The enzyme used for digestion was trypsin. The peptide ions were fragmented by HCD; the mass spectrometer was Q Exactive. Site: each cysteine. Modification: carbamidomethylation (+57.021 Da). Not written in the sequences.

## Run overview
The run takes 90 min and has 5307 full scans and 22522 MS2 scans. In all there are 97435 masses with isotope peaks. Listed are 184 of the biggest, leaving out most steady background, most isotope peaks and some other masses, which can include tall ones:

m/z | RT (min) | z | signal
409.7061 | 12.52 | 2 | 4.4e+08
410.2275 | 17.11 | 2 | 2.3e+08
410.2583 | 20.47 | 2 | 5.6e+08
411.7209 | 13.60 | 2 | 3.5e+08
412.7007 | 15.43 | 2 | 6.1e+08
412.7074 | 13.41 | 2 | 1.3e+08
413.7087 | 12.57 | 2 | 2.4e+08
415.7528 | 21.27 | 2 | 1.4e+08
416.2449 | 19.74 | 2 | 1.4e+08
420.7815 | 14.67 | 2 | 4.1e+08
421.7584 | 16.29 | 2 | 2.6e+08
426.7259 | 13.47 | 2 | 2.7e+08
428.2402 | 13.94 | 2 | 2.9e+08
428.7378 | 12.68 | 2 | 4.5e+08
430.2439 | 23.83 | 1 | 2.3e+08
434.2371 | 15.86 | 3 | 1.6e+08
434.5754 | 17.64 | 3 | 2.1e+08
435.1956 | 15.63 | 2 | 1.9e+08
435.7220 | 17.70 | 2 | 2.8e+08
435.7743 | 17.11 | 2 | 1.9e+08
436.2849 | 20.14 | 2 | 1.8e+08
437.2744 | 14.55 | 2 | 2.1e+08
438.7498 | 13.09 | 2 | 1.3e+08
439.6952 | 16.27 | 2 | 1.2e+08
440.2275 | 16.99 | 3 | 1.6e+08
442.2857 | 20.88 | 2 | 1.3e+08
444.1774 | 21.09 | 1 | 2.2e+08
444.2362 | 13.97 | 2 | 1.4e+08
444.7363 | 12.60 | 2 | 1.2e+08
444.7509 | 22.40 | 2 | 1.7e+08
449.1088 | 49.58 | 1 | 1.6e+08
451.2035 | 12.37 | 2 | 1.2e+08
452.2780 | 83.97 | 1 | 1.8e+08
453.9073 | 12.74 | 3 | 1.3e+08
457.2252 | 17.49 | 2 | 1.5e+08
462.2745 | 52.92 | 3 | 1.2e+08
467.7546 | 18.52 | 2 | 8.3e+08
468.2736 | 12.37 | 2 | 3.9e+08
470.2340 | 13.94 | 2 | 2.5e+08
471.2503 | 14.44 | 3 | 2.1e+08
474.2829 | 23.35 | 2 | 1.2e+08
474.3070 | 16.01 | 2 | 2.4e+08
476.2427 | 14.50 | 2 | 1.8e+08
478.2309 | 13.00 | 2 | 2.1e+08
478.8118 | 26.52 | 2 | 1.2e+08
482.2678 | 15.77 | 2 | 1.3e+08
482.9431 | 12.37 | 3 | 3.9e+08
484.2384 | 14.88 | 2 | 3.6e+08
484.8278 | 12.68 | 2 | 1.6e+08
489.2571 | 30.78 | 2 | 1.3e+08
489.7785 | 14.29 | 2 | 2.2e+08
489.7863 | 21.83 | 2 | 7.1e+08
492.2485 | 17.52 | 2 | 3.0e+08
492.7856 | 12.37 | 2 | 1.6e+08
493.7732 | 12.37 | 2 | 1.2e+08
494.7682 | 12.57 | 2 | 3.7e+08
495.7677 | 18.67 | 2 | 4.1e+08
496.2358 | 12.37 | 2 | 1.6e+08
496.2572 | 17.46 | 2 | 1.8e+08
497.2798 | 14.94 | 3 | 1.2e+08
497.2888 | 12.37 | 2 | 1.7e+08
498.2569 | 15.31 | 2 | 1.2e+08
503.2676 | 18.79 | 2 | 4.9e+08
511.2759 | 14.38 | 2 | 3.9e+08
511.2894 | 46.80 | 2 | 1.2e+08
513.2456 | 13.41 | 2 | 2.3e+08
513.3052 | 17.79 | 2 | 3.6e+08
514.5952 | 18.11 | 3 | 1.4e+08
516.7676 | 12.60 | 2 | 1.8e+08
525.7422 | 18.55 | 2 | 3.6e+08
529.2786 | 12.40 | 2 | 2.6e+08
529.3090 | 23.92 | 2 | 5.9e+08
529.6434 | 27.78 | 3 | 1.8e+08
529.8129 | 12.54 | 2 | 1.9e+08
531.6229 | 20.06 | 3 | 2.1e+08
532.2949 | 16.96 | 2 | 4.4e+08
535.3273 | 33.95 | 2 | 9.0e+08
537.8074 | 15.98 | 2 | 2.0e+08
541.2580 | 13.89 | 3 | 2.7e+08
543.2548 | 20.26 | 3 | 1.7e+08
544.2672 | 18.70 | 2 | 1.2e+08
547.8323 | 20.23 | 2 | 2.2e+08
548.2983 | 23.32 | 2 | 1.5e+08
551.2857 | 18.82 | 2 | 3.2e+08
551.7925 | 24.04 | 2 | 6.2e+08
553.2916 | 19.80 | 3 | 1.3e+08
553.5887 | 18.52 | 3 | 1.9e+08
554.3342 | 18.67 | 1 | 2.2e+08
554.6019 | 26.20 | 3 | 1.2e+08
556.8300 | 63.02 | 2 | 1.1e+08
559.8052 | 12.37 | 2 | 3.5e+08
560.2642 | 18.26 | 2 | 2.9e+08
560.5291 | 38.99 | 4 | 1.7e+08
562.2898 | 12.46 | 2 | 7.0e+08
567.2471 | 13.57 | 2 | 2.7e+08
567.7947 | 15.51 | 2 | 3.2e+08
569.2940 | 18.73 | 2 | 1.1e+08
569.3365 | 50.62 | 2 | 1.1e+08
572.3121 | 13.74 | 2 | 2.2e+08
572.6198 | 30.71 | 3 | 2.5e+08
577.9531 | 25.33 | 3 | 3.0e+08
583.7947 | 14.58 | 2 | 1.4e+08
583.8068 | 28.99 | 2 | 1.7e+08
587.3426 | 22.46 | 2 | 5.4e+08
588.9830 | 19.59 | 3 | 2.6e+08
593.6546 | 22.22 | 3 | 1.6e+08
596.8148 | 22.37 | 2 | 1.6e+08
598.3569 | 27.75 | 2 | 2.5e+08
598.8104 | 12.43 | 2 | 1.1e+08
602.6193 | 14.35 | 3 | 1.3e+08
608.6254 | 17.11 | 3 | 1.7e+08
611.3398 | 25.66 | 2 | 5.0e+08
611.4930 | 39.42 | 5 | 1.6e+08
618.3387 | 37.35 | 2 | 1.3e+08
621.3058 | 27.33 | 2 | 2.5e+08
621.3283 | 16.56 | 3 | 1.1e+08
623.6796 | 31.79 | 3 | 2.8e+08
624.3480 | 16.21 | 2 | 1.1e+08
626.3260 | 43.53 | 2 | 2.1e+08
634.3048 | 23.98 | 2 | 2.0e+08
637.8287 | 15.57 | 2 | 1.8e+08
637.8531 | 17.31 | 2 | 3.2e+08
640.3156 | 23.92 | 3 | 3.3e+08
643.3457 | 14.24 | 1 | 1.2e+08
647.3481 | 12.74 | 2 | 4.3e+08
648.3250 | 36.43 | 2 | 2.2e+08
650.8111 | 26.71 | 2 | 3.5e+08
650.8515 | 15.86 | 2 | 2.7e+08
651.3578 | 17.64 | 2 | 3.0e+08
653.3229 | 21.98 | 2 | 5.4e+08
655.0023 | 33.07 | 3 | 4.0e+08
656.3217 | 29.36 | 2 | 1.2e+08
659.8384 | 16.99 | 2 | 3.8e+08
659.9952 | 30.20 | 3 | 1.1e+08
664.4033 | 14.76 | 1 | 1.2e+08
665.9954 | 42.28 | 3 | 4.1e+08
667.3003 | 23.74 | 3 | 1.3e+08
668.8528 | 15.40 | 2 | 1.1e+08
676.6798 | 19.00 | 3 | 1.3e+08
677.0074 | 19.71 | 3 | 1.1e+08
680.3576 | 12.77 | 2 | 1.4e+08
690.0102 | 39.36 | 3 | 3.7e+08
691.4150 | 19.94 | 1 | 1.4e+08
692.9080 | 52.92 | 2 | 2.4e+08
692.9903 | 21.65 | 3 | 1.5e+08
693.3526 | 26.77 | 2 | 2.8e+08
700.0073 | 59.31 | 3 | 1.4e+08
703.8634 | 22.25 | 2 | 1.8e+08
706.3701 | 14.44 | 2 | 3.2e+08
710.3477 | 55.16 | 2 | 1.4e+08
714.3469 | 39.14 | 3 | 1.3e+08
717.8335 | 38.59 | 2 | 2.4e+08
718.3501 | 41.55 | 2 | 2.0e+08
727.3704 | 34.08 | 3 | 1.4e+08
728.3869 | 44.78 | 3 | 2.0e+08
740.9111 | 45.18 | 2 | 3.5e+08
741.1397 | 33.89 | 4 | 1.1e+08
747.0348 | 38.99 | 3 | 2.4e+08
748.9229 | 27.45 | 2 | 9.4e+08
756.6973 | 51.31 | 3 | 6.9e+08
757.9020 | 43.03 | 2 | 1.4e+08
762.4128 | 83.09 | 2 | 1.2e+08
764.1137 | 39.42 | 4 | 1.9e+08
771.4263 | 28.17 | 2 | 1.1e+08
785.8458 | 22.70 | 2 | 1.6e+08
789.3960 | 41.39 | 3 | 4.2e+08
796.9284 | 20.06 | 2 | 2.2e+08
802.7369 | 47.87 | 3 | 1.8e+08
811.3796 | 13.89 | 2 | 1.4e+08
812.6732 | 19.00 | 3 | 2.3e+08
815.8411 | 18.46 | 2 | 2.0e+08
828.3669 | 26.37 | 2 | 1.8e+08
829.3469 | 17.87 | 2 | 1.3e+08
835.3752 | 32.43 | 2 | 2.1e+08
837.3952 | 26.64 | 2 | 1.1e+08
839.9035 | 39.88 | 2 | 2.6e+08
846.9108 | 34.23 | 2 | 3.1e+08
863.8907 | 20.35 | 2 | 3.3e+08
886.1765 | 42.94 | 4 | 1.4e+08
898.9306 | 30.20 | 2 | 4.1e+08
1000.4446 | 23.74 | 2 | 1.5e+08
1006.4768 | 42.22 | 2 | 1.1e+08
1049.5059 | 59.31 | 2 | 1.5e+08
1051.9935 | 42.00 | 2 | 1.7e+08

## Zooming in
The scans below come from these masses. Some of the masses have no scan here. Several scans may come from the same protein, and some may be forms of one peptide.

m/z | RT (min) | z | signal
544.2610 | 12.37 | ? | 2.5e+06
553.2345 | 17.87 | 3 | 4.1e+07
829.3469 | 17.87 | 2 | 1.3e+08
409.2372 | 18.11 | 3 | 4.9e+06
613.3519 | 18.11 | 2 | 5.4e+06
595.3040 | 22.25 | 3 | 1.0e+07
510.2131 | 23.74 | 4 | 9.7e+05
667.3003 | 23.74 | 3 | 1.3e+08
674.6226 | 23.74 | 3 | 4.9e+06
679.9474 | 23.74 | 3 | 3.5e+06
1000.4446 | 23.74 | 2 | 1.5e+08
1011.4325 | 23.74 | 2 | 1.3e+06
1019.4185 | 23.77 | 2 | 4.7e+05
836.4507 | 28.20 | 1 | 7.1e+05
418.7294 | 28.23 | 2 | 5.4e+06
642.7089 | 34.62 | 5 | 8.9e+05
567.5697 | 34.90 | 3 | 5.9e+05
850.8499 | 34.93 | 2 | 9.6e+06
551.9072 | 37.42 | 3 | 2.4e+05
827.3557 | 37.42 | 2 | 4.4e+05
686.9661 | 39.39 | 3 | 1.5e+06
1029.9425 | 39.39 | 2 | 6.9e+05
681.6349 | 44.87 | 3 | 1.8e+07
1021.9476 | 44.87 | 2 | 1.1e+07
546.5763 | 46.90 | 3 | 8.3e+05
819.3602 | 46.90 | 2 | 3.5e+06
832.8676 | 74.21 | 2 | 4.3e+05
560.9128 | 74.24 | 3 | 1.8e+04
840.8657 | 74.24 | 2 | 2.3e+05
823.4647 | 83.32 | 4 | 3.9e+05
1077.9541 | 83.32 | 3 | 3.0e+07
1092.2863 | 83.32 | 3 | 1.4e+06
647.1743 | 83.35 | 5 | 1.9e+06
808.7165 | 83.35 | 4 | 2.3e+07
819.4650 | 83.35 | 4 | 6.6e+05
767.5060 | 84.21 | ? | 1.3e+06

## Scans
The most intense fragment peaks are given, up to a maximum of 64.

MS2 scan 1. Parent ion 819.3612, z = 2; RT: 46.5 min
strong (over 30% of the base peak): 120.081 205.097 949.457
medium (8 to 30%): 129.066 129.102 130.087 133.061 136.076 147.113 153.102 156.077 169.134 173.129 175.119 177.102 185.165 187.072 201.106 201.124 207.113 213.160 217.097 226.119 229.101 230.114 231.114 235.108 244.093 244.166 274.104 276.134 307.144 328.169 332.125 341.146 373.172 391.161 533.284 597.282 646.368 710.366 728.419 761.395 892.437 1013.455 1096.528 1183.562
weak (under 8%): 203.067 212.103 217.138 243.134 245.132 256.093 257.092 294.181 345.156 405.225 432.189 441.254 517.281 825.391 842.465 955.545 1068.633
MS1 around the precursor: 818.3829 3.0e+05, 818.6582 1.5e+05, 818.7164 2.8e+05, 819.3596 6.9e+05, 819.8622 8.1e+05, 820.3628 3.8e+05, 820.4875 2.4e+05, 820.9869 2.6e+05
Proposed sequence: FGADSFGMDLGAFM(ox)R
Conf.: 99%
Labelled peaks: 175.119 (y1) | 597.282 (y5) | 710.366 (y6) | 825.391 (y7) | 1013.455 (y9) | 205.097 (b2) | 276.134 (b3) | 391.161 (b4) | 405.225 (y3-CH4SO) | 533.284 (y5-CH4SO) | 646.368 (y6-CH4SO) | 761.395 (y7-CH4SO) | 892.437 (y8-CH4SO) | 949.457 (y9-CH4SO) | 1096.528 (y10-CH4SO) | 1183.562 (y11-CH4SO) | 177.102 (a2) | 256.093 (int ADS-H2O) | 274.104 (int ADS) | 120.081 (imm. F)
Probably mixed in: DQPMVLINPEILEK, 2+, precursor 819.95. Ions: 147.113 (y1) | 244.093 (b2) | 341.146 (b3) | 728.419 (y6) | 842.465 (y7) | 955.545 (y8) | 1068.633 (y9)

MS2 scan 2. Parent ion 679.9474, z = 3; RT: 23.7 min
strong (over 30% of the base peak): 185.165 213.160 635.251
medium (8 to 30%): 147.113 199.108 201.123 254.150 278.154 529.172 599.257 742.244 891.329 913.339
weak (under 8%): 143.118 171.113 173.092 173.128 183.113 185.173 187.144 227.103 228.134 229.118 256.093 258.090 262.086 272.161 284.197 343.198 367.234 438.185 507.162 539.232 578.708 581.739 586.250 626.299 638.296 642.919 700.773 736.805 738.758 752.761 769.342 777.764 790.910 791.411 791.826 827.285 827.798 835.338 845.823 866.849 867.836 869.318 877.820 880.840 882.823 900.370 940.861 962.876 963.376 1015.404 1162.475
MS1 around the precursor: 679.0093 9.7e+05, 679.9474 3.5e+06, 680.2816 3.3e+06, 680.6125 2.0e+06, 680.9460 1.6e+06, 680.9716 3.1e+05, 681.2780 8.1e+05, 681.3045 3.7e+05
Proposed sequence: IVATVAPCCSGDMVTCMK, carrying a calcium ion in place of two protons (+37.947 Da) at an undetermined site
Conf.: 90%
Labelled peaks: 147.113 (y1) | 278.154 (y2) | 438.185 (y3) | 539.232 (y4) | 638.296 (y5) | 769.342 (y6) | 742.244 (y12^2) | 777.764 (y13^2) | 877.820 (y15^2) | 913.339 (y16^2) | 962.876 (y17^2) | 213.160 (b2) | 284.197 (b3) | 367.234 (b4-H2O) | 185.165 (a2) | 143.118 (int VA-CO) | 171.113 (int VA) | 173.092 (int AT) | 173.128 (int TV-CO) | 183.113 (int TV-H2O) | 201.123 (int TV) | 254.150 (int VAT-H2O) | 258.090 (int PC) | 262.086 (int TC) | 272.161 (int VAT) | 343.198 (int ATVA) | 963.376 (y17^2 M+1)

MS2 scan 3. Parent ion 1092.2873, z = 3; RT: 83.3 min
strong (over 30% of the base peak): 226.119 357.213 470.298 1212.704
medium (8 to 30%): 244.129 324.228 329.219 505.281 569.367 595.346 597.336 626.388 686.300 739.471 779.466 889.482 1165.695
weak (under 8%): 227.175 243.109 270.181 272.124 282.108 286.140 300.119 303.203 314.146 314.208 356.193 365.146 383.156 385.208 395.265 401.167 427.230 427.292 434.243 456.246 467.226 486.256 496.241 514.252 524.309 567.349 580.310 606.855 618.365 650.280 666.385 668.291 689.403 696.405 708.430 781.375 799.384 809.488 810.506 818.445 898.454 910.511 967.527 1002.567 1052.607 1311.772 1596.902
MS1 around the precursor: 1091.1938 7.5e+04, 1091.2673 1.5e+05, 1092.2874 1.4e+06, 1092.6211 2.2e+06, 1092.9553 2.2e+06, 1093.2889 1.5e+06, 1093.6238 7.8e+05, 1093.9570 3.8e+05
Proposed sequence: (carb)-SLILVGLAQNLPDSTLGDLVPLIAEALAMGVK
Conf.: 90%
Labelled peaks: 303.203 (y3) | 434.243 (y4) | 505.281 (y5) | 618.365 (y6) | 689.403 (y7) | 818.445 (y8) | 889.482 (y9) | 1002.567 (y10) | 1212.704 (y12) | 606.855 (y12^2) | 1311.772 (y13) | 1596.902 (y16) | 244.129 (b2) | 357.213 (b3) | 470.298 (b4) | 569.367 (b5) | 626.388 (b6) | 739.471 (b7) | 810.506 (b8) | 1052.607 (b10) | 1165.695 (b11) | 226.119 (b2-H2O) | 329.219 (a3) | 227.175 (int LI) | 243.109 (int QN) | 270.181 (int LVG) | 272.124 (int AEA) | 282.108 (int PDS-H2O) | 286.140 (int LGD) | 300.119 (int PDS) | 314.146 (int AQN) | 324.228 (int PLI) | 356.193 (int QNL) | 385.208 (int GDLV) | 395.265 (int PLIA) | 401.167 (int PDST) | 427.230 (int LAQN) | 514.252 (int PDSTL) | 524.309 (int PLIAE) | 595.346 (int PLIAEA)

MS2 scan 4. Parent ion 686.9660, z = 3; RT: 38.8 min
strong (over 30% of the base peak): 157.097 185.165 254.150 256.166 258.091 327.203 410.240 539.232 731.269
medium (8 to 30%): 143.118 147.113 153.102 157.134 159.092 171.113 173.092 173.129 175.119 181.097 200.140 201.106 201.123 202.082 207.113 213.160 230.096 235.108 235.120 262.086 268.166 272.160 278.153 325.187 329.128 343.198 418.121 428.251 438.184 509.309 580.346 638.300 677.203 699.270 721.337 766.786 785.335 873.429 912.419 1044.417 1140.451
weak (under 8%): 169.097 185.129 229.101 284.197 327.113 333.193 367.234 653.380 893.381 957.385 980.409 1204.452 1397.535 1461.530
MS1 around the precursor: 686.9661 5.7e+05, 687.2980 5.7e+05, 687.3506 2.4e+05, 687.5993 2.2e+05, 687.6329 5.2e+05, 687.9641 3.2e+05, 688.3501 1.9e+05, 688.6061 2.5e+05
Relative to scan 2, this peptide measures about 21.06 Da heavier. The peaks in common include that scan's y1, y2, y3, y4 and y5.
Proposed sequence: (carb)-IVATVAPCCSGDM(ox)VTCMK
Conf.: 90%
Labelled peaks: 147.113 (y1) | 278.153 (y2) | 438.184 (y3) | 539.232 (y4) | 638.300 (y5) | 785.335 (y6) | 957.385 (y8) | 1044.417 (y9) | 1204.452 (y10) | 1461.530 (y12) | 731.269 (y12^2) | 766.786 (y13^2) | 157.097 (b1) | 256.166 (b2) | 327.203 (b3) | 428.251 (b4) | 721.337 (y6-CH4SO) | 893.381 (y8-CH4SO) | 1140.451 (y10-CH4SO) | 1397.535 (y12-CH4SO) | 699.270 (y12-CH4SO^2) | 410.240 (b4-H2O) | 509.309 (b5-H2O) | 580.346 (b6-H2O) | 143.118 (int VA-CO) | 169.097 (int AP) | 171.113 (int VA) | 173.092 (int AT) | 173.129 (int TV-CO) | 201.123 (int TV) | 230.096 (int PC-CO) | 254.150 (int VAT-H2O) | 258.091 (int PC) | 262.086 (int TC) | 268.166 (int VAP) | 272.160 (int VAT) | 329.128 (int APC) | 343.198 (int ATVA) | 418.121 (int PCC) | 677.203 (int PCCSGD)

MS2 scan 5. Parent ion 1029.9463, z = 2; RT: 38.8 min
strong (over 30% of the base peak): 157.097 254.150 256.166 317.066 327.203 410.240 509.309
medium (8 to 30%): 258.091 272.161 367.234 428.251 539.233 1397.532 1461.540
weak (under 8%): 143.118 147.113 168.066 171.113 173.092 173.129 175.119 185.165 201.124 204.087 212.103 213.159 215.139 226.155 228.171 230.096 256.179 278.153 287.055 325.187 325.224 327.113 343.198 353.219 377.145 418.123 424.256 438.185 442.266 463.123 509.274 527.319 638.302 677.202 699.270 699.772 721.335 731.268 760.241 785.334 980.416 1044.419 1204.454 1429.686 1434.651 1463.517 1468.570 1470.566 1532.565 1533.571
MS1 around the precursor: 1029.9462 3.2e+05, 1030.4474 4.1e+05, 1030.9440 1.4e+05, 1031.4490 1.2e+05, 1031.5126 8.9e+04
The same neutral mass as scan 4, in a different charge state and at about the same time. Shared peaks include that scan's y3, y4, y5, y6, y9, y10, y12 and y12^2.
Proposed sequence: (carb)-IVATVAPCCSGDM(ox)VTCMK
Conf.: 90%
Labelled peaks: 147.113 (y1) | 278.153 (y2) | 438.185 (y3) | 539.233 (y4) | 638.302 (y5) | 785.334 (y6) | 1044.419 (y9) | 1204.454 (y10) | 1461.540 (y12) | 731.268 (y12^2) | 1532.565 (y13) | 157.097 (b1) | 256.166 (b2) | 327.203 (b3) | 428.251 (b4) | 527.319 (b5) | 721.335 (y6-CH4SO) | 980.416 (y9-CH4SO) | 1397.532 (y12-CH4SO) | 699.270 (y12-CH4SO^2) | 1468.570 (y13-CH4SO) | 410.240 (b4-H2O) | 509.309 (b5-H2O) | 228.171 (a2) | 143.118 (int VA-CO) | 171.113 (int VA) | 173.092 (int AT) | 173.129 (int TV-CO) | 201.124 (int TV) | 230.096 (int PC-CO) | 254.150 (int VAT-H2O) | 258.091 (int PC) | 272.161 (int VAT) | 343.198 (int ATVA) | 418.123 (int PCC) | 677.202 (int PCCSGD) | 699.772 (y12-CH4SO^2 M+1) | 1533.571 (y13 M+1)

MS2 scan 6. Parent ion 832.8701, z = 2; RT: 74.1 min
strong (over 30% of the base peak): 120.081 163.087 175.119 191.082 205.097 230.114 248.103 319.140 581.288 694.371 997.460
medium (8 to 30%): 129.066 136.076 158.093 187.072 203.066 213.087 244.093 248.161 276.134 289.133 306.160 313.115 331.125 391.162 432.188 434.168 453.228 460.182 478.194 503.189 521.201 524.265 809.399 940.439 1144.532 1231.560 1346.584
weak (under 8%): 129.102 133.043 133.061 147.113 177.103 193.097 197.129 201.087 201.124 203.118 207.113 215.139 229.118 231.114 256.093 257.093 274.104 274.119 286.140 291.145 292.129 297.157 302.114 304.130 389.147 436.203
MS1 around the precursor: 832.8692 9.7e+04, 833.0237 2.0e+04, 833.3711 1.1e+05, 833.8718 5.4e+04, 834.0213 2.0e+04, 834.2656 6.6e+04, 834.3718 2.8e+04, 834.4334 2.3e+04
Proposed sequence: (carb)-FGADSFGMDLGAFMR
Conf.: 90%
Labelled peaks: 175.119 (y1) | 306.160 (y2) | 453.228 (y3) | 524.265 (y4) | 581.288 (y5) | 694.371 (y6) | 809.399 (y7) | 940.439 (y8) | 997.460 (y9) | 1144.532 (y10) | 1231.560 (y11) | 1346.584 (y12) | 191.082 (b1) | 248.103 (b2) | 319.140 (b3) | 434.168 (b4) | 521.201 (b5) | 158.093 (y1-NH3) | 289.133 (y2-NH3) | 436.203 (y3-NH3) | 503.189 (b5-H2O) | 163.087 (a1) | 291.145 (a3) | 129.066 (int GA) | 177.103 (int FG-CO) | 187.072 (int AD) | 201.124 (int DL-CO) | 203.066 (int DS) | 205.097 (int FG) | 229.118 (int DL) | 244.093 (int GAD) | 256.093 (int ADS-H2O) | 274.104 (int ADS) | 274.119 (int SFG-H2O) | 276.134 (int GAF) | 286.140 (int DLG) | 292.129 (int SFG) | 331.125 (int GADS) | 120.081 (imm. F)

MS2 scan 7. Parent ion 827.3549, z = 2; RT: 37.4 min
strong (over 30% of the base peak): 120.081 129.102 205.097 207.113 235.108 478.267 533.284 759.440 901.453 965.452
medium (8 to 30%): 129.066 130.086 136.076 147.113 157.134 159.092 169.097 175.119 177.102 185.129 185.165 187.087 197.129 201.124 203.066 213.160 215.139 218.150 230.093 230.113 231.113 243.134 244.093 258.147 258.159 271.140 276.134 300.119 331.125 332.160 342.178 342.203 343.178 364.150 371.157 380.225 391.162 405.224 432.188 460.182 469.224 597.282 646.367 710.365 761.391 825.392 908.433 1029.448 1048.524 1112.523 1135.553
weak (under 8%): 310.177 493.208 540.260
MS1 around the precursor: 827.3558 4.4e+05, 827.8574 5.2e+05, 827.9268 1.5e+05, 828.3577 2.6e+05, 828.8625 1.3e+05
Relative to scan 1, the neutral mass is about 15.99 Da heavier. Shared peaks include that scan's b2, b3, b4, y1, y5, y6 and y7. Moved by the same mass: scan 1's y9 to 1029.448.
Proposed sequence: FGADSFGM(ox)DLGAFM(ox)R
Conf.: 99%
Labelled peaks: 175.119 (y1) | 469.224 (y3) | 540.260 (y4) | 597.282 (y5) | 710.365 (y6) | 825.392 (y7) | 1029.448 (y9) | 205.097 (b2) | 276.134 (b3) | 391.162 (b4) | 258.159 (y2-CH4SO) | 405.224 (y3-CH4SO) | 533.284 (y5-CH4SO) | 646.367 (y6-CH4SO) | 761.391 (y7-CH4SO) | 908.433 (y8-CH4SO) | 965.452 (y9-CH4SO) | 1112.523 (y10-CH4SO) | 187.087 (b2-H2O) | 460.182 (b5-H2O) | 177.102 (a2) | 244.093 (int GAD) | 331.125 (int GADS) | 120.081 (imm. F)

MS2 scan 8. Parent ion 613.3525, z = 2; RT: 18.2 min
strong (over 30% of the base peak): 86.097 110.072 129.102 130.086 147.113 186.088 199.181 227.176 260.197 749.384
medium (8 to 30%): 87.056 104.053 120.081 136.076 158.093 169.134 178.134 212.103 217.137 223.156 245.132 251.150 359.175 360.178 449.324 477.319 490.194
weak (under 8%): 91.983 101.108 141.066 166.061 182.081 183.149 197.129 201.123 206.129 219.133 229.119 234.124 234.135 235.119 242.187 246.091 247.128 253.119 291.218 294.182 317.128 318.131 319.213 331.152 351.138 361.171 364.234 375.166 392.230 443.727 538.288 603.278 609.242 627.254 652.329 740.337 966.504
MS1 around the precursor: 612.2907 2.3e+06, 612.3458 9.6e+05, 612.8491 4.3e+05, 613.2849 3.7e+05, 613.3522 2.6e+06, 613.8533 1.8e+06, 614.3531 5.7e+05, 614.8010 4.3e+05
Proposed sequence: LILHPNYDIK
Conf.: 99%
Labelled peaks: 147.113 (y1) | 260.197 (y2) | 538.288 (y4) | 652.329 (y5) | 749.384 (y6) | 443.727 (y7^2) | 227.176 (b2) | 477.319 (b4) | 966.504 (b8) | 129.102 (y1-H2O) | 130.086 (y1-NH3) | 242.187 (y2-H2O) | 199.181 (a2) | 449.324 (a4) | 201.123 (int DI-CO) | 212.103 (int PN) | 223.156 (int LH-CO) | 229.119 (int DI) | 235.119 (int HP) | 251.150 (int LH) | 364.234 (int ILH) | 375.166 (int PNY) | 490.194 (int PNYD) | 603.278 (int PNYDI) | 86.097 (imm. L/I) | 87.056 (imm. N) | 101.108 (imm. K) | 110.072 (imm. H) | 136.076 (imm. Y)

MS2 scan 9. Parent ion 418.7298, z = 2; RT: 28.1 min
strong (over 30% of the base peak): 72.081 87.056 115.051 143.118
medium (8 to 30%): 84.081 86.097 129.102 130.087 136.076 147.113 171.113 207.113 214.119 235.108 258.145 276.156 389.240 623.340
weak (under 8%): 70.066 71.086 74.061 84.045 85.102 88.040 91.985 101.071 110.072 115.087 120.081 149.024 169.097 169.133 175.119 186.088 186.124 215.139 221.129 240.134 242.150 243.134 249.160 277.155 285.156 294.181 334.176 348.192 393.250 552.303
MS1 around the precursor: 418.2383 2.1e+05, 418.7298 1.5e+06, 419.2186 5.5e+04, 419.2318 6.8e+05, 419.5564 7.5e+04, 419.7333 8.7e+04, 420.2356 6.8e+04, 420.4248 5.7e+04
Proposed sequence: (carb)-AVAYLEK
Conf.: 90%
Labelled peaks: 147.113 (y1) | 276.156 (y2) | 389.240 (y3) | 552.303 (y4) | 623.340 (y5) | 115.051 (b1) | 214.119 (b2) | 285.156 (b3) | 129.102 (y1-H2O) | 130.087 (y1-NH3) | 258.145 (y2-H2O) | 87.056 (a1) | 186.124 (a2) | 143.118 (int VA-CO) | 171.113 (int VA) | 207.113 (int AY-CO) | 215.139 (int LE-CO) | 235.108 (int AY) | 243.134 (int LE) | 249.160 (int YL-CO) | 277.155 (int YL) | 334.176 (int VAY) | 348.192 (int AYL) | 72.081 (imm. V) | 84.045 (imm. E-H2O) | 84.081 (imm. K-NH3) | 86.097 (imm. L/I) | 136.076 (imm. Y)

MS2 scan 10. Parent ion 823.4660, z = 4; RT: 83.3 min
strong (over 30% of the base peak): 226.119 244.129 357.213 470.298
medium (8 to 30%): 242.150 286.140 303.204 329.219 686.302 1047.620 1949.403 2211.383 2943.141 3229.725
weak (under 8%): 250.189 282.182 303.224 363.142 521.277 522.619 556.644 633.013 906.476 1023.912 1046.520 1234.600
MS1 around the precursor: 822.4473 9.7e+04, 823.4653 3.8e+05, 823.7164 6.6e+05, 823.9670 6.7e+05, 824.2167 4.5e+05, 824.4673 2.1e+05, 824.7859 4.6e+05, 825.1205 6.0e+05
Proposed sequence: (carb)-SLILVGLAQNLPDSTLGDLVPLIAEALAM(ox)GVK
Conf.: 40%
Also possible: anything else 60%
Labelled peaks: 303.204 (y3) | 521.277 (y5) | 244.129 (b2) | 357.213 (b3) | 470.298 (b4) | 226.119 (b2-H2O) | 329.219 (a3) | 242.150 (int GLA) | 286.140 (int LGD)

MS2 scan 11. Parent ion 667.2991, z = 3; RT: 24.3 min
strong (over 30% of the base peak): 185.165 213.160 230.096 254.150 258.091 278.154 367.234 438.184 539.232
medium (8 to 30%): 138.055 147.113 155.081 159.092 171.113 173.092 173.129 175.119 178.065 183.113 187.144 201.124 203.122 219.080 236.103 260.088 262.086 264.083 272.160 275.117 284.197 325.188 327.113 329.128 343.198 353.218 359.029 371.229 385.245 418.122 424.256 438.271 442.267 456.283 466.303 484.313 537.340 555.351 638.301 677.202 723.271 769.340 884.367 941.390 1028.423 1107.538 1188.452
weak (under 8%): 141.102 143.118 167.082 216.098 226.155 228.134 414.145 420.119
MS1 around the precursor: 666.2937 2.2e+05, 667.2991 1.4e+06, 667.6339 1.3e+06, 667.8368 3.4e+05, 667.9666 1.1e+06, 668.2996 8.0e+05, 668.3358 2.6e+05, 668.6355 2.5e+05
Compared with scan 2, this peptide measures about 37.94 Da lighter. The peaks in common include scan 2's b2, b3, y1, y2, y3, y4, y5 and y6. Moved by the same mass, divided by the ion's charge: scan 2's y12^2 to 723.271.
Proposed sequence: IVATVAPCCSGDMVTCMK
Conf.: 99%
Labelled peaks: 147.113 (y1) | 278.154 (y2) | 438.184 (y3) | 539.232 (y4) | 638.301 (y5) | 769.340 (y6) | 884.367 (y7) | 941.390 (y8) | 1028.423 (y9) | 1188.452 (y10) | 723.271 (y12^2) | 213.160 (b2) | 284.197 (b3) | 385.245 (b4) | 484.313 (b5) | 555.351 (b6) | 367.234 (b4-H2O) | 466.303 (b5-H2O) | 537.340 (b6-H2O) | 185.165 (a2) | 143.118 (int VA-CO) | 155.081 (int AT-H2O) | 171.113 (int VA) | 173.092 (int AT) | 173.129 (int TV-CO) | 183.113 (int TV-H2O) | 201.124 (int TV) | 230.096 (int PC-CO) | 254.150 (int VAT-H2O) | 258.091 (int PC) | 260.088 (int SGD) | 262.086 (int TC) | 272.160 (int VAT) | 329.128 (int APC) | 343.198 (int ATVA) | 371.229 (int VATV) | 418.122 (int PCC) | 420.119 (int CSGD) | 677.202 (int PCCSGD)

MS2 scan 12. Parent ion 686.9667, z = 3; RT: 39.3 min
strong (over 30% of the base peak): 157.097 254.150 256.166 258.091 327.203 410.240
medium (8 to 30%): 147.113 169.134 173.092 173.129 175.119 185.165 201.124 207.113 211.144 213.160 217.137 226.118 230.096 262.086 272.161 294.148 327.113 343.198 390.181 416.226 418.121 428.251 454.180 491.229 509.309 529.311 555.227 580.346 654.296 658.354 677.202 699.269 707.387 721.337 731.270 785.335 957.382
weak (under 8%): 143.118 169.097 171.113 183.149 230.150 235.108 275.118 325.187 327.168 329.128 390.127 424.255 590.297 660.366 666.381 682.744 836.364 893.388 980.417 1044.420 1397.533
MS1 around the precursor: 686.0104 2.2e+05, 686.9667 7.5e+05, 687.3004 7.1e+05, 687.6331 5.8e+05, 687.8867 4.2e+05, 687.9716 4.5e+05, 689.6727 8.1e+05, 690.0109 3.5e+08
The same neutral mass as scan 5, in a different charge state. A modification may sit on another residue here, which would move the fragments between the two sites. Shared peaks include scan 5's b1, b2, b3, b4, y1, y6, y9 and y12^2.
Proposed sequence: (carb)-IVATVAPCCSGDMVTCM(ox)K
Conf.: 90%
Labelled peaks: 147.113 (y1) | 294.148 (y2) | 454.180 (y3) | 555.227 (y4) | 654.296 (y5) | 785.335 (y6) | 957.382 (y8) | 1044.420 (y9) | 682.744 (y11^2) | 731.270 (y12^2) | 157.097 (b1) | 256.166 (b2) | 327.203 (b3) | 428.251 (b4) | 230.150 (y2-CH4SO) | 390.181 (y3-CH4SO) | 491.229 (y4-CH4SO) | 590.297 (y5-CH4SO) | 721.337 (y6-CH4SO) | 836.364 (y7-CH4SO) | 893.388 (y8-CH4SO) | 980.417 (y9-CH4SO) | 1397.533 (y12-CH4SO) | 699.269 (y12-CH4SO^2) | 410.240 (b4-H2O) | 509.309 (b5-H2O) | 580.346 (b6-H2O) | 143.118 (int VA-CO) | 169.097 (int AP) | 171.113 (int VA) | 173.092 (int AT) | 173.129 (int TV-CO) | 201.124 (int TV) | 230.096 (int PC-CO) | 254.150 (int VAT-H2O) | 258.091 (int PC) | 262.086 (int TC) | 272.161 (int VAT) | 329.128 (int APC) | 343.198 (int ATVA) | 418.121 (int PCC) | 677.202 (int PCCSGD)

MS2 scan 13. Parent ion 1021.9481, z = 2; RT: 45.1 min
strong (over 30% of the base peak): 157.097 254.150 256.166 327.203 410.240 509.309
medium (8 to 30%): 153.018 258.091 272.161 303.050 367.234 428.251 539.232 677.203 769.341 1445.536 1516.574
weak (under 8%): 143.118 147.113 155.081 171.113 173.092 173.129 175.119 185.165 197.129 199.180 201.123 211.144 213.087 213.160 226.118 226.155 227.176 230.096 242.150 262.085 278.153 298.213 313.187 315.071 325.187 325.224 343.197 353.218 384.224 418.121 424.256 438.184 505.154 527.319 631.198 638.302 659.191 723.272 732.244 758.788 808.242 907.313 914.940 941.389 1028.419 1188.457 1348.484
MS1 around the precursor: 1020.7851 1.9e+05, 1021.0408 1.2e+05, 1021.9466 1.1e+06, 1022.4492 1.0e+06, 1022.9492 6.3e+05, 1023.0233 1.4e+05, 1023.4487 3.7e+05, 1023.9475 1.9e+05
Against scan 4, the neutral mass is about 15.99 Da lighter. Shared peaks include scan 4's b2, b3, b4, y1, y2, y3, y4 and y5. Shifted by that mass: that scan's y6 to 769.341, y8 to 941.389, y9 to 1028.419, y10 to 1188.457, y12 to 1445.536.
Proposed sequence: (carb)-IVATVAPCCSGDMVTCMK
Conf.: 90%
Labelled peaks: 147.113 (y1) | 278.153 (y2) | 438.184 (y3) | 539.232 (y4) | 638.302 (y5) | 769.341 (y6) | 941.389 (y8) | 1028.419 (y9) | 1188.457 (y10) | 1348.484 (y11) | 1445.536 (y12) | 723.272 (y12^2) | 1516.574 (y13) | 758.788 (y13^2) | 157.097 (b1) | 256.166 (b2) | 327.203 (b3) | 428.251 (b4) | 527.319 (b5) | 410.240 (b4-H2O) | 509.309 (b5-H2O) | 143.118 (int VA-CO) | 155.081 (int AT-H2O) | 171.113 (int VA) | 173.092 (int AT) | 173.129 (int TV-CO) | 201.123 (int TV) | 230.096 (int PC-CO) | 254.150 (int VAT-H2O) | 258.091 (int PC) | 262.085 (int TC) | 272.161 (int VAT) | 343.197 (int ATVA) | 418.121 (int PCC) | 505.154 (int PCCS) | 677.203 (int PCCSGD)

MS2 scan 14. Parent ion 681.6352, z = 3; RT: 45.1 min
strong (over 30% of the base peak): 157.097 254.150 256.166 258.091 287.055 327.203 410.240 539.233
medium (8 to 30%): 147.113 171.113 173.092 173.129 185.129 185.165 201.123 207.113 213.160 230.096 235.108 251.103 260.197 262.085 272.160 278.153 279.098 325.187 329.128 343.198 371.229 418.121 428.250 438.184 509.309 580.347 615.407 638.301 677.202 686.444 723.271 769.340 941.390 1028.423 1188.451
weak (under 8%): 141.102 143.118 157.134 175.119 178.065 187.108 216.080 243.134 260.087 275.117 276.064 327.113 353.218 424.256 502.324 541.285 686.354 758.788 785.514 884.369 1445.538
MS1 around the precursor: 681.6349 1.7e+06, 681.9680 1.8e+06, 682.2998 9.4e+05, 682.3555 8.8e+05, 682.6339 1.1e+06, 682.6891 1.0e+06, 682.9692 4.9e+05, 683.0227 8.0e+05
The same neutral mass as scan 13, at another charge and at about the same time. Recurring here: that scan's y5, y6, y8, y9, y10, y12, y12^2 and y13^2.
Proposed sequence: (carb)-IVATVAPCCSGDMVTCMK
Conf.: 90%
Labelled peaks: 147.113 (y1) | 278.153 (y2) | 438.184 (y3) | 539.233 (y4) | 638.301 (y5) | 769.340 (y6) | 884.369 (y7) | 941.390 (y8) | 1028.423 (y9) | 1188.451 (y10) | 1445.538 (y12) | 723.271 (y12^2) | 758.788 (y13^2) | 157.097 (b1) | 256.166 (b2) | 327.203 (b3) | 428.250 (b4) | 410.240 (b4-H2O) | 509.309 (b5-H2O) | 580.347 (b6-H2O) | 143.118 (int VA-CO) | 171.113 (int VA) | 173.092 (int AT) | 173.129 (int TV-CO) | 201.123 (int TV) | 230.096 (int PC-CO) | 254.150 (int VAT-H2O) | 258.091 (int PC) | 260.087 (int SGD) | 262.085 (int TC) | 272.160 (int VAT) | 329.128 (int APC) | 343.198 (int ATVA) | 371.229 (int VATV) | 418.121 (int PCC) | 677.202 (int PCCSGD)

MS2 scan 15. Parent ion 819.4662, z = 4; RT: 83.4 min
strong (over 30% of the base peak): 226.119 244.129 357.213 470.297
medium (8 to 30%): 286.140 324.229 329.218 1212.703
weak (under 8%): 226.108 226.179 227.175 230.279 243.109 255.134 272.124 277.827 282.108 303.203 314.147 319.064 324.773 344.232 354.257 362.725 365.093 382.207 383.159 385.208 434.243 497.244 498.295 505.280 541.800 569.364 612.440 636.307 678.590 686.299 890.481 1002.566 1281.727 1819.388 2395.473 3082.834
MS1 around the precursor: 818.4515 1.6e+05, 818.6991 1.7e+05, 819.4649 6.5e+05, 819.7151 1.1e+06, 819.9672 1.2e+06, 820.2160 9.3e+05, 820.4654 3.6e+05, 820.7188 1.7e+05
Proposed sequence: (carb)-SLILVGLAQNLPDSTLGDLVPLIAEALAMGVK
Conf.: 40%
Also possible: anything else 60%
Labelled peaks: 303.203 (y3) | 434.243 (y4) | 505.280 (y5) | 1002.566 (y10) | 1212.703 (y12) | 244.129 (b2) | 357.213 (b3) | 470.297 (b4) | 569.364 (b5) | 226.119 (b2-H2O) | 329.218 (a3) | 227.175 (int LI) | 243.109 (int QN) | 272.124 (int AEA) | 286.140 (int LGD) | 314.147 (int AQN) | 324.229 (int PLI) | 385.208 (int GDLV)

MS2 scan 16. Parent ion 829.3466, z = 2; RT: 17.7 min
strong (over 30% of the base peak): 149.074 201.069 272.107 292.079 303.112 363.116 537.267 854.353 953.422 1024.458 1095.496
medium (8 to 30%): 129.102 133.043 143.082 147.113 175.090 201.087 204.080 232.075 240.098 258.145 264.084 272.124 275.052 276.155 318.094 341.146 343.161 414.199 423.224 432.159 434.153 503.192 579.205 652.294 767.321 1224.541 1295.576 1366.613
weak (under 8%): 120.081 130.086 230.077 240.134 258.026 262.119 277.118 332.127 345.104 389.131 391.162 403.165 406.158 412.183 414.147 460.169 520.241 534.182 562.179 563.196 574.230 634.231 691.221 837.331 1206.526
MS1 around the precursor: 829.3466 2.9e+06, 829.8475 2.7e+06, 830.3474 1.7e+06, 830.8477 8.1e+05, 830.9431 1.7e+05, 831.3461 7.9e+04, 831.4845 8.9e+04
Proposed sequence: MCAAEAAVSDDNFEK
Conf.: 99%
Labelled peaks: 147.113 (y1) | 276.155 (y2) | 423.224 (y3) | 537.267 (y4) | 652.294 (y5) | 767.321 (y6) | 854.353 (y7) | 953.422 (y8) | 1024.458 (y9) | 1095.496 (y10) | 1224.541 (y11) | 1295.576 (y12) | 1366.613 (y13) | 292.079 (b2) | 363.116 (b3) | 434.153 (b4) | 563.196 (b5) | 634.231 (b6) | 129.102 (y1-H2O) | 130.086 (y1-NH3) | 258.145 (y2-H2O) | 520.241 (y4-NH3) | 837.331 (y7-NH3) | 1206.526 (y11-H2O) | 345.104 (b3-H2O) | 264.084 (a2) | 406.158 (a4) | 143.082 (int AA) | 201.087 (int AE) | 204.080 (int CA-CO) | 230.077 (int DN) | 232.075 (int CA) | 262.119 (int NF) | 272.124 (int AAE) | 277.118 (int FE) | 303.112 (int CAA) | 318.094 (int SDD) | 343.161 (int AAEA) | 391.162 (int NFE) | 120.081 (imm. F) | 133.043 (imm. C(cam))

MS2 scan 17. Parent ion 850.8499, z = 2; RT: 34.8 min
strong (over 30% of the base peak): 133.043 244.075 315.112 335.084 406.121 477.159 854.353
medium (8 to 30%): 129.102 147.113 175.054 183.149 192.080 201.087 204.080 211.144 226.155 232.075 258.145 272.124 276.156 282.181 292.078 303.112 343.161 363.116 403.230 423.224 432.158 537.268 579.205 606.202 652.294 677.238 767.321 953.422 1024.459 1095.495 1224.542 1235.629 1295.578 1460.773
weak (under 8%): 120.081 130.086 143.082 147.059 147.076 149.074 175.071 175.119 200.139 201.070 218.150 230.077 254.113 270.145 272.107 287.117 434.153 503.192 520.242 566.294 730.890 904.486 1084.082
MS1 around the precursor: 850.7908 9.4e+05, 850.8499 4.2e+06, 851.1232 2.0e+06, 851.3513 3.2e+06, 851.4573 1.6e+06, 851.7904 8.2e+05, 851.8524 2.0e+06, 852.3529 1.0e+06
Compared with scan 16, this peptide measures about 43.01 Da heavier. The peaks in common include that scan's y5, y6, y7, y8, y9, y10, y11 and y12. Moved by the same mass: that scan's b2 to 335.084, b3 to 406.121, b4 to 477.159, b5 to 606.202, b6 to 677.238.
Proposed sequence: (carb)-MCAAEAAVSDDNFEK
Conf.: 90%
Labelled peaks: 147.113 (y1) | 276.156 (y2) | 423.224 (y3) | 537.268 (y4) | 652.294 (y5) | 767.321 (y6) | 854.353 (y7) | 953.422 (y8) | 1024.459 (y9) | 1095.495 (y10) | 1224.542 (y11) | 1295.578 (y12) | 175.054 (b1) | 335.084 (b2) | 406.121 (b3) | 477.159 (b4) | 606.202 (b5) | 677.238 (b6) | 129.102 (y1-H2O) | 130.086 (y1-NH3) | 258.145 (y2-H2O) | 520.242 (y4-NH3) | 147.059 (a1) | 143.082 (int AA) | 201.087 (int AE) | 204.080 (int CA-CO) | 230.077 (int DN) | 232.075 (int CA) | 254.113 (int AAE-H2O) | 272.124 (int AAE) | 303.112 (int CAA) | 343.161 (int AAEA) | 432.158 (int CAAE) | 120.081 (imm. F) | 133.043 (imm. C(cam))

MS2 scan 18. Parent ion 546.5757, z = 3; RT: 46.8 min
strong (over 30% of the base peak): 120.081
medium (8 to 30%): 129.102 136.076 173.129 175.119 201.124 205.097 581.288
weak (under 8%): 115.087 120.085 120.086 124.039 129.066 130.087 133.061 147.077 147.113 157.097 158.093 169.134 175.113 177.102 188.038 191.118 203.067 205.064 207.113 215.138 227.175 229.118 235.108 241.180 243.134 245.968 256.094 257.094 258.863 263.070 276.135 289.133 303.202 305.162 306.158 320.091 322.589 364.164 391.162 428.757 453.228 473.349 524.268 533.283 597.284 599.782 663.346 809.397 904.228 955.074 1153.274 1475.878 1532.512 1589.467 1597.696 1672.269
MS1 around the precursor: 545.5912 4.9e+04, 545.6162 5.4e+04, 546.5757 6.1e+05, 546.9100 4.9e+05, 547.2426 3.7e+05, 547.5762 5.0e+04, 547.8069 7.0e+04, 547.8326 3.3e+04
The same neutral mass as scan 1, at another charge and at about the same time. A modification may sit on another residue here, which would move the fragments between the two sites. Recurring here: that scan's b2, b3, b4 and y1.
Proposed sequence: FGADSFGM(ox)DLGAFMR
Conf.: 99%
Labelled peaks: 175.119 (y1) | 306.158 (y2) | 453.228 (y3) | 524.268 (y4) | 581.288 (y5) | 809.397 (y7) | 205.097 (b2) | 276.135 (b3) | 391.162 (b4) | 158.093 (y1-NH3) | 289.133 (y2-NH3) | 177.102 (a2) | 129.066 (int GA) | 201.124 (int DL-CO) | 203.067 (int DS) | 205.064 (int GM(ox)) | 207.113 (int SF-CO) | 229.118 (int DL) | 235.108 (int SF) | 263.070 (int M(ox)D) | 320.091 (int GM(ox)D) | 120.081 (imm. F)

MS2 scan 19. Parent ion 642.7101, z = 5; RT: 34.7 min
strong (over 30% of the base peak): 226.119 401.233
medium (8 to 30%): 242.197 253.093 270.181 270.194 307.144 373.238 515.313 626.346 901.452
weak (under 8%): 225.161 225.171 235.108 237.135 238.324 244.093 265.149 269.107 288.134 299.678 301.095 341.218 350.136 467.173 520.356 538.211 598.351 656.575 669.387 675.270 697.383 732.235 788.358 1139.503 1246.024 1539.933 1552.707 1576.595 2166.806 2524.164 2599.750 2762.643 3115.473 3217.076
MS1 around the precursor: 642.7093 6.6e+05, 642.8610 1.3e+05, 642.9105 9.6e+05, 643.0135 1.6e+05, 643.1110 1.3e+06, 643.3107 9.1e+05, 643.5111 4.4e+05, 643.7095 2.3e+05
Proposed sequence: RIMPQASFDQLHMVSETVHDVLHACCK
Conf.: 90%
Labelled peaks: 307.144 (y2) | 467.173 (y3) | 538.211 (y4) | 675.270 (y5) | 788.358 (y6) | 1139.503 (y9) | 270.194 (b2) | 401.233 (b3) | 626.346 (b5) | 697.383 (b6) | 242.197 (a2) | 373.238 (a3) | 598.351 (a5) | 669.387 (a6) | 226.119 (int PQ) | 235.108 (int SF) | 237.135 (int VH) | 244.093 (int DQ) | 253.093 (int HD) | 269.107 (int HM) | 350.136 (int SFD)

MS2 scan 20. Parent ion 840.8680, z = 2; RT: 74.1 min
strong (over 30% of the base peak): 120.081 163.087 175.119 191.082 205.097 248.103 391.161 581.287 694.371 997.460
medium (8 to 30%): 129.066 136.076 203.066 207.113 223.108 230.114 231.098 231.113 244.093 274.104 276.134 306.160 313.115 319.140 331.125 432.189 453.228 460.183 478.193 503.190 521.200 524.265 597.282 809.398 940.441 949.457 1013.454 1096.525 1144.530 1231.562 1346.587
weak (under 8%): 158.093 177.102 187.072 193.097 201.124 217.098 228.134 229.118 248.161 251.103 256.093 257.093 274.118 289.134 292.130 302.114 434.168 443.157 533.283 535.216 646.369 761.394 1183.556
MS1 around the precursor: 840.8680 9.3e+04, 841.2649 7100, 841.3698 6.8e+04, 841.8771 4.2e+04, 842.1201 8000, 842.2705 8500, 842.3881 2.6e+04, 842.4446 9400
Against scan 6, this peptide measures about 16.00 Da heavier. Shared peaks include that scan's b5, y1, y2, y3, y4, y5, y6 and y7. Moved by the same mass: scan 6's y9 to 1013.454.
Proposed sequence: (carb)-FGADSFGM(ox)DLGAFMR
Conf.: 90%
Labelled peaks: 175.119 (y1) | 306.160 (y2) | 453.228 (y3) | 524.265 (y4) | 581.287 (y5) | 694.371 (y6) | 809.398 (y7) | 1013.454 (y9) | 191.082 (b1) | 248.103 (b2) | 319.140 (b3) | 434.168 (b4) | 521.200 (b5) | 158.093 (y1-NH3) | 289.134 (y2-NH3) | 949.457 (y9-CH4SO) | 1096.525 (y10-CH4SO) | 1183.556 (y11-CH4SO) | 503.190 (b5-H2O) | 163.087 (a1) | 129.066 (int GA) | 177.102 (int FG-CO) | 187.072 (int AD) | 201.124 (int DL-CO) | 203.066 (int DS) | 205.097 (int FG) | 229.118 (int DL) | 244.093 (int GAD) | 256.093 (int ADS-H2O) | 274.104 (int ADS) | 274.118 (int SFG-H2O) | 276.134 (int GAF) | 292.130 (int SFG) | 331.125 (int GADS) | 120.081 (imm. F)

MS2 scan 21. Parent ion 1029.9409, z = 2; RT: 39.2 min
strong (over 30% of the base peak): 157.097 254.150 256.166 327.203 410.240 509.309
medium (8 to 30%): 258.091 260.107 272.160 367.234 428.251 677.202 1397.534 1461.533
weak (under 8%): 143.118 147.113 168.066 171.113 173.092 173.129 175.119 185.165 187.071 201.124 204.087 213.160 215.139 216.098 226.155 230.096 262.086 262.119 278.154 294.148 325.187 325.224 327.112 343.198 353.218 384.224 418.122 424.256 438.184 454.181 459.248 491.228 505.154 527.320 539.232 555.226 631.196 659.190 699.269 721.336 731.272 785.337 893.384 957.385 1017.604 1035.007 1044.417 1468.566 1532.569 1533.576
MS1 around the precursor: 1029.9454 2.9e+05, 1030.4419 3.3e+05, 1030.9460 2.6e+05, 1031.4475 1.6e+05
Same neutral mass as scan 4, at another charge and at about the same time. Shared peaks include that scan's y2, y3, y4, y6, y8, y9, y12 and y12^2.
Proposed sequence: (carb)-IVATVAPCCSGDM(ox)VTCMK
Conf.: 75%
Also possible: (carb)-IVATVAPCCSGDMVTCM(ox)K 10%
These differ only in where the modification sits.
Labelled peaks (top candidate): 147.113 (y1) | 278.154 (y2) | 438.184 (y3) | 539.232 (y4) | 785.337 (y6) | 957.385 (y8) | 1044.417 (y9) | 1461.533 (y12) | 731.272 (y12^2) | 1532.569 (y13) | 157.097 (b1) | 256.166 (b2) | 327.203 (b3) | 428.251 (b4) | 527.320 (b5) | 721.336 (y6-CH4SO) | 893.384 (y8-CH4SO) | 1397.534 (y12-CH4SO) | 699.269 (y12-CH4SO^2) | 1468.566 (y13-CH4SO) | 410.240 (b4-H2O) | 509.309 (b5-H2O) | 143.118 (int VA-CO) | 171.113 (int VA) | 173.092 (int AT) | 173.129 (int TV-CO) | 201.124 (int TV) | 230.096 (int PC-CO) | 254.150 (int VAT-H2O) | 258.091 (int PC) | 262.086 (int TC) | 272.160 (int VAT) | 343.198 (int ATVA) | 418.122 (int PCC) | 505.154 (int PCCS) | 677.202 (int PCCSGD) | 1533.576 (y13 M+1)

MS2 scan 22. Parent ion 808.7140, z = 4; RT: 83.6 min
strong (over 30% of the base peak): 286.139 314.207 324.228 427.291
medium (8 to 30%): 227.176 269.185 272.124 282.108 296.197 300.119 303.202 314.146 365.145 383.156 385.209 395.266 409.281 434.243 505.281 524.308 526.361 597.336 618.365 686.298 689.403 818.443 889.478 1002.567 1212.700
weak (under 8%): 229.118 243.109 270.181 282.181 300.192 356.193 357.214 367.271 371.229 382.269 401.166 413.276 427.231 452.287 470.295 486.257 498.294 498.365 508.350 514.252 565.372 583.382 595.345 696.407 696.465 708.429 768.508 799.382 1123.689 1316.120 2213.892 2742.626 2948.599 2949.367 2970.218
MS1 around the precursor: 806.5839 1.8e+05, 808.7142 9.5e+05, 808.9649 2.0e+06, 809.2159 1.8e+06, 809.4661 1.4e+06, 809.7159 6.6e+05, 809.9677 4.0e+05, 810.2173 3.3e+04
Against scan 3, this peptide measures about 43.01 Da lighter. The peaks in common include that scan's y4, y5, y6, y7, y8, y9, y10 and y12. Moved by the same mass: that scan's b3 to 314.207, b4 to 427.291, b5 to 526.361, b6 to 583.382, b7 to 696.465.
Proposed sequence: SLILVGLAQNLPDSTLGDLVPLIAEALAMGVK
Conf.: 90%
Labelled peaks: 303.202 (y3) | 434.243 (y4) | 505.281 (y5) | 618.365 (y6) | 689.403 (y7) | 818.443 (y8) | 889.478 (y9) | 1002.567 (y10) | 1212.700 (y12) | 314.207 (b3) | 427.291 (b4) | 526.361 (b5) | 583.382 (b6) | 696.465 (b7) | 296.197 (b3-H2O) | 409.281 (b4-H2O) | 508.350 (b5-H2O) | 565.372 (b6-H2O) | 498.365 (a5) | 227.176 (int LI) | 229.118 (int DL) | 243.109 (int QN) | 270.181 (int LVG) | 272.124 (int AEA) | 282.108 (int PDS-H2O) | 286.139 (int LGD) | 300.119 (int PDS) | 314.146 (int AQN) | 324.228 (int PLI) | 356.193 (int QNL) | 385.209 (int GDLV) | 395.266 (int PLIA) | 401.166 (int PDST) | 427.231 (int LAQN) | 514.252 (int PDSTL) | 524.308 (int PLIAE) | 595.345 (int PLIAEA)

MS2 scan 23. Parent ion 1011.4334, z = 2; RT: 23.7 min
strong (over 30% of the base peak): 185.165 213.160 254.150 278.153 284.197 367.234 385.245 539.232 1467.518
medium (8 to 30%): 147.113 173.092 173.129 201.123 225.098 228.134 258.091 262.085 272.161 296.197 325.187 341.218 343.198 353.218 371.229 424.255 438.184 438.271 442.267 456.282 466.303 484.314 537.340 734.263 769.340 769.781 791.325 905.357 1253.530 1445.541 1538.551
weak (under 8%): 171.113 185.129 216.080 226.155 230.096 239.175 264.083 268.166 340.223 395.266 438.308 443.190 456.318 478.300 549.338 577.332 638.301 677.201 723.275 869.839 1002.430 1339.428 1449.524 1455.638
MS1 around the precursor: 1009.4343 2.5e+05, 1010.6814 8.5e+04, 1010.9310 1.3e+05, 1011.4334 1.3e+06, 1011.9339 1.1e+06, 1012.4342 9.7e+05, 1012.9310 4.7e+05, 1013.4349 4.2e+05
Relative to scan 11, the neutral mass is about 21.98 Da heavier. Recurring here: that scan's b4, b5, y1, y2, y3, y4, y5 and y6. Moved by the same mass, divided by the ion's charge: that scan's y12^2 to 734.263.
Proposed sequence: IVATVAPCCSGDMVTCMK, carrying a sodium ion in place of a proton (+21.982 Da) at an undetermined site
Conf.: 90%
Labelled peaks: 147.113 (y1) | 278.153 (y2) | 438.184 (y3) | 539.232 (y4) | 638.301 (y5) | 769.340 (y6) | 1467.518 (y12) | 734.263 (y12^2) | 1538.551 (y13) | 769.781 (y13^2) | 869.839 (y15^2) | 905.357 (y16^2) | 213.160 (b2) | 284.197 (b3) | 385.245 (b4) | 484.314 (b5) | 1253.530 (b12) | 367.234 (b4-H2O) | 466.303 (b5-H2O) | 537.340 (b6-H2O) | 185.165 (a2) | 456.318 (a5) | 1002.430 (prec-H2O^2) | 171.113 (int VA) | 173.092 (int AT) | 173.129 (int TV-CO) | 201.123 (int TV) | 230.096 (int PC-CO) | 254.150 (int VAT-H2O) | 258.091 (int PC) | 262.085 (int TC) | 268.166 (int VAP) | 272.161 (int VAT) | 343.198 (int ATVA) | 371.229 (int VATV)

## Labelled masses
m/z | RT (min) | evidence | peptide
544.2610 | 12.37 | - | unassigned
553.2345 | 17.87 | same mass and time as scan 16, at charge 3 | MCAAEAAVSDDNFEK
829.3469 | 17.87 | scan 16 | MCAAEAAVSDDNFEK
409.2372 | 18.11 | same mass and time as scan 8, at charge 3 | LILHPNYDIK
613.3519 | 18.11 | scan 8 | LILHPNYDIK
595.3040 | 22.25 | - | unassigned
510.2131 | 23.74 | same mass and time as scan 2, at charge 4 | IVATVAPCCSGDMVTCMK, carrying a calcium ion in place of two protons (+37.947 Da) at an undetermined site
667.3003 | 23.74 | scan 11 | IVATVAPCCSGDMVTCMK
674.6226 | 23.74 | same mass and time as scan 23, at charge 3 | IVATVAPCCSGDMVTCMK plus a sodium ion in place of a proton (+21.982 Da), site not determined
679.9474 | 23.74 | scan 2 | IVATVAPCCSGDMVTCMK plus a calcium ion in place of two protons (+37.947 Da), site not determined
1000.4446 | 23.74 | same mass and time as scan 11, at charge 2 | IVATVAPCCSGDMVTCMK
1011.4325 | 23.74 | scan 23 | IVATVAPCCSGDMVTCMK, carrying a sodium ion in place of a proton (+21.982 Da) at an undetermined site
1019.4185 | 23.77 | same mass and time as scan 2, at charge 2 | IVATVAPCCSGDMVTCMK plus a calcium ion in place of two protons (+37.947 Da), site not determined
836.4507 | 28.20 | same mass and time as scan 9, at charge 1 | (carb)-AVAYLEK
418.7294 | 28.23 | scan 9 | (carb)-AVAYLEK
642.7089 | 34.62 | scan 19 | RIMPQASFDQLHMVSETVHDVLHACCK
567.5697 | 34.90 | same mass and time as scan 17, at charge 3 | (carb)-MCAAEAAVSDDNFEK
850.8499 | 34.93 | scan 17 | (carb)-MCAAEAAVSDDNFEK
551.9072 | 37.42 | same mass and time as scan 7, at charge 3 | FGADSFGM(ox)DLGAFM(ox)R
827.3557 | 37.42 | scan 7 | FGADSFGM(ox)DLGAFM(ox)R
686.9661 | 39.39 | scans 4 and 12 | (carb)-IVATVAPCCSGDMVTCM(ox)K
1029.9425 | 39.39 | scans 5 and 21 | (carb)-IVATVAPCCSGDM(ox)VTCMK
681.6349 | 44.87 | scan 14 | (carb)-IVATVAPCCSGDMVTCMK
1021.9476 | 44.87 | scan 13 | (carb)-IVATVAPCCSGDMVTCMK
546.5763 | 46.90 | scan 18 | FGADSFGM(ox)DLGAFMR
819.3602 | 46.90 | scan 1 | FGADSFGMDLGAFM(ox)R
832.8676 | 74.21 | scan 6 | (carb)-FGADSFGMDLGAFMR
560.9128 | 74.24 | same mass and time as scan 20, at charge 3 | (carb)-FGADSFGM(ox)DLGAFMR
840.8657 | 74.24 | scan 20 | (carb)-FGADSFGM(ox)DLGAFMR
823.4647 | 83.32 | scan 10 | (carb)-SLILVGLAQNLPDSTLGDLVPLIAEALAM(ox)GVK (only a guess)
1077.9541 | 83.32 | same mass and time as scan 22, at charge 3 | SLILVGLAQNLPDSTLGDLVPLIAEALAMGVK
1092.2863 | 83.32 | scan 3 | (carb)-SLILVGLAQNLPDSTLGDLVPLIAEALAMGVK
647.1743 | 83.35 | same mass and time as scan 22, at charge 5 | SLILVGLAQNLPDSTLGDLVPLIAEALAMGVK
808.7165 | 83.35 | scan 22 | SLILVGLAQNLPDSTLGDLVPLIAEALAMGVK
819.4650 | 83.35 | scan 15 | (carb)-SLILVGLAQNLPDSTLGDLVPLIAEALAMGVK (only a guess)
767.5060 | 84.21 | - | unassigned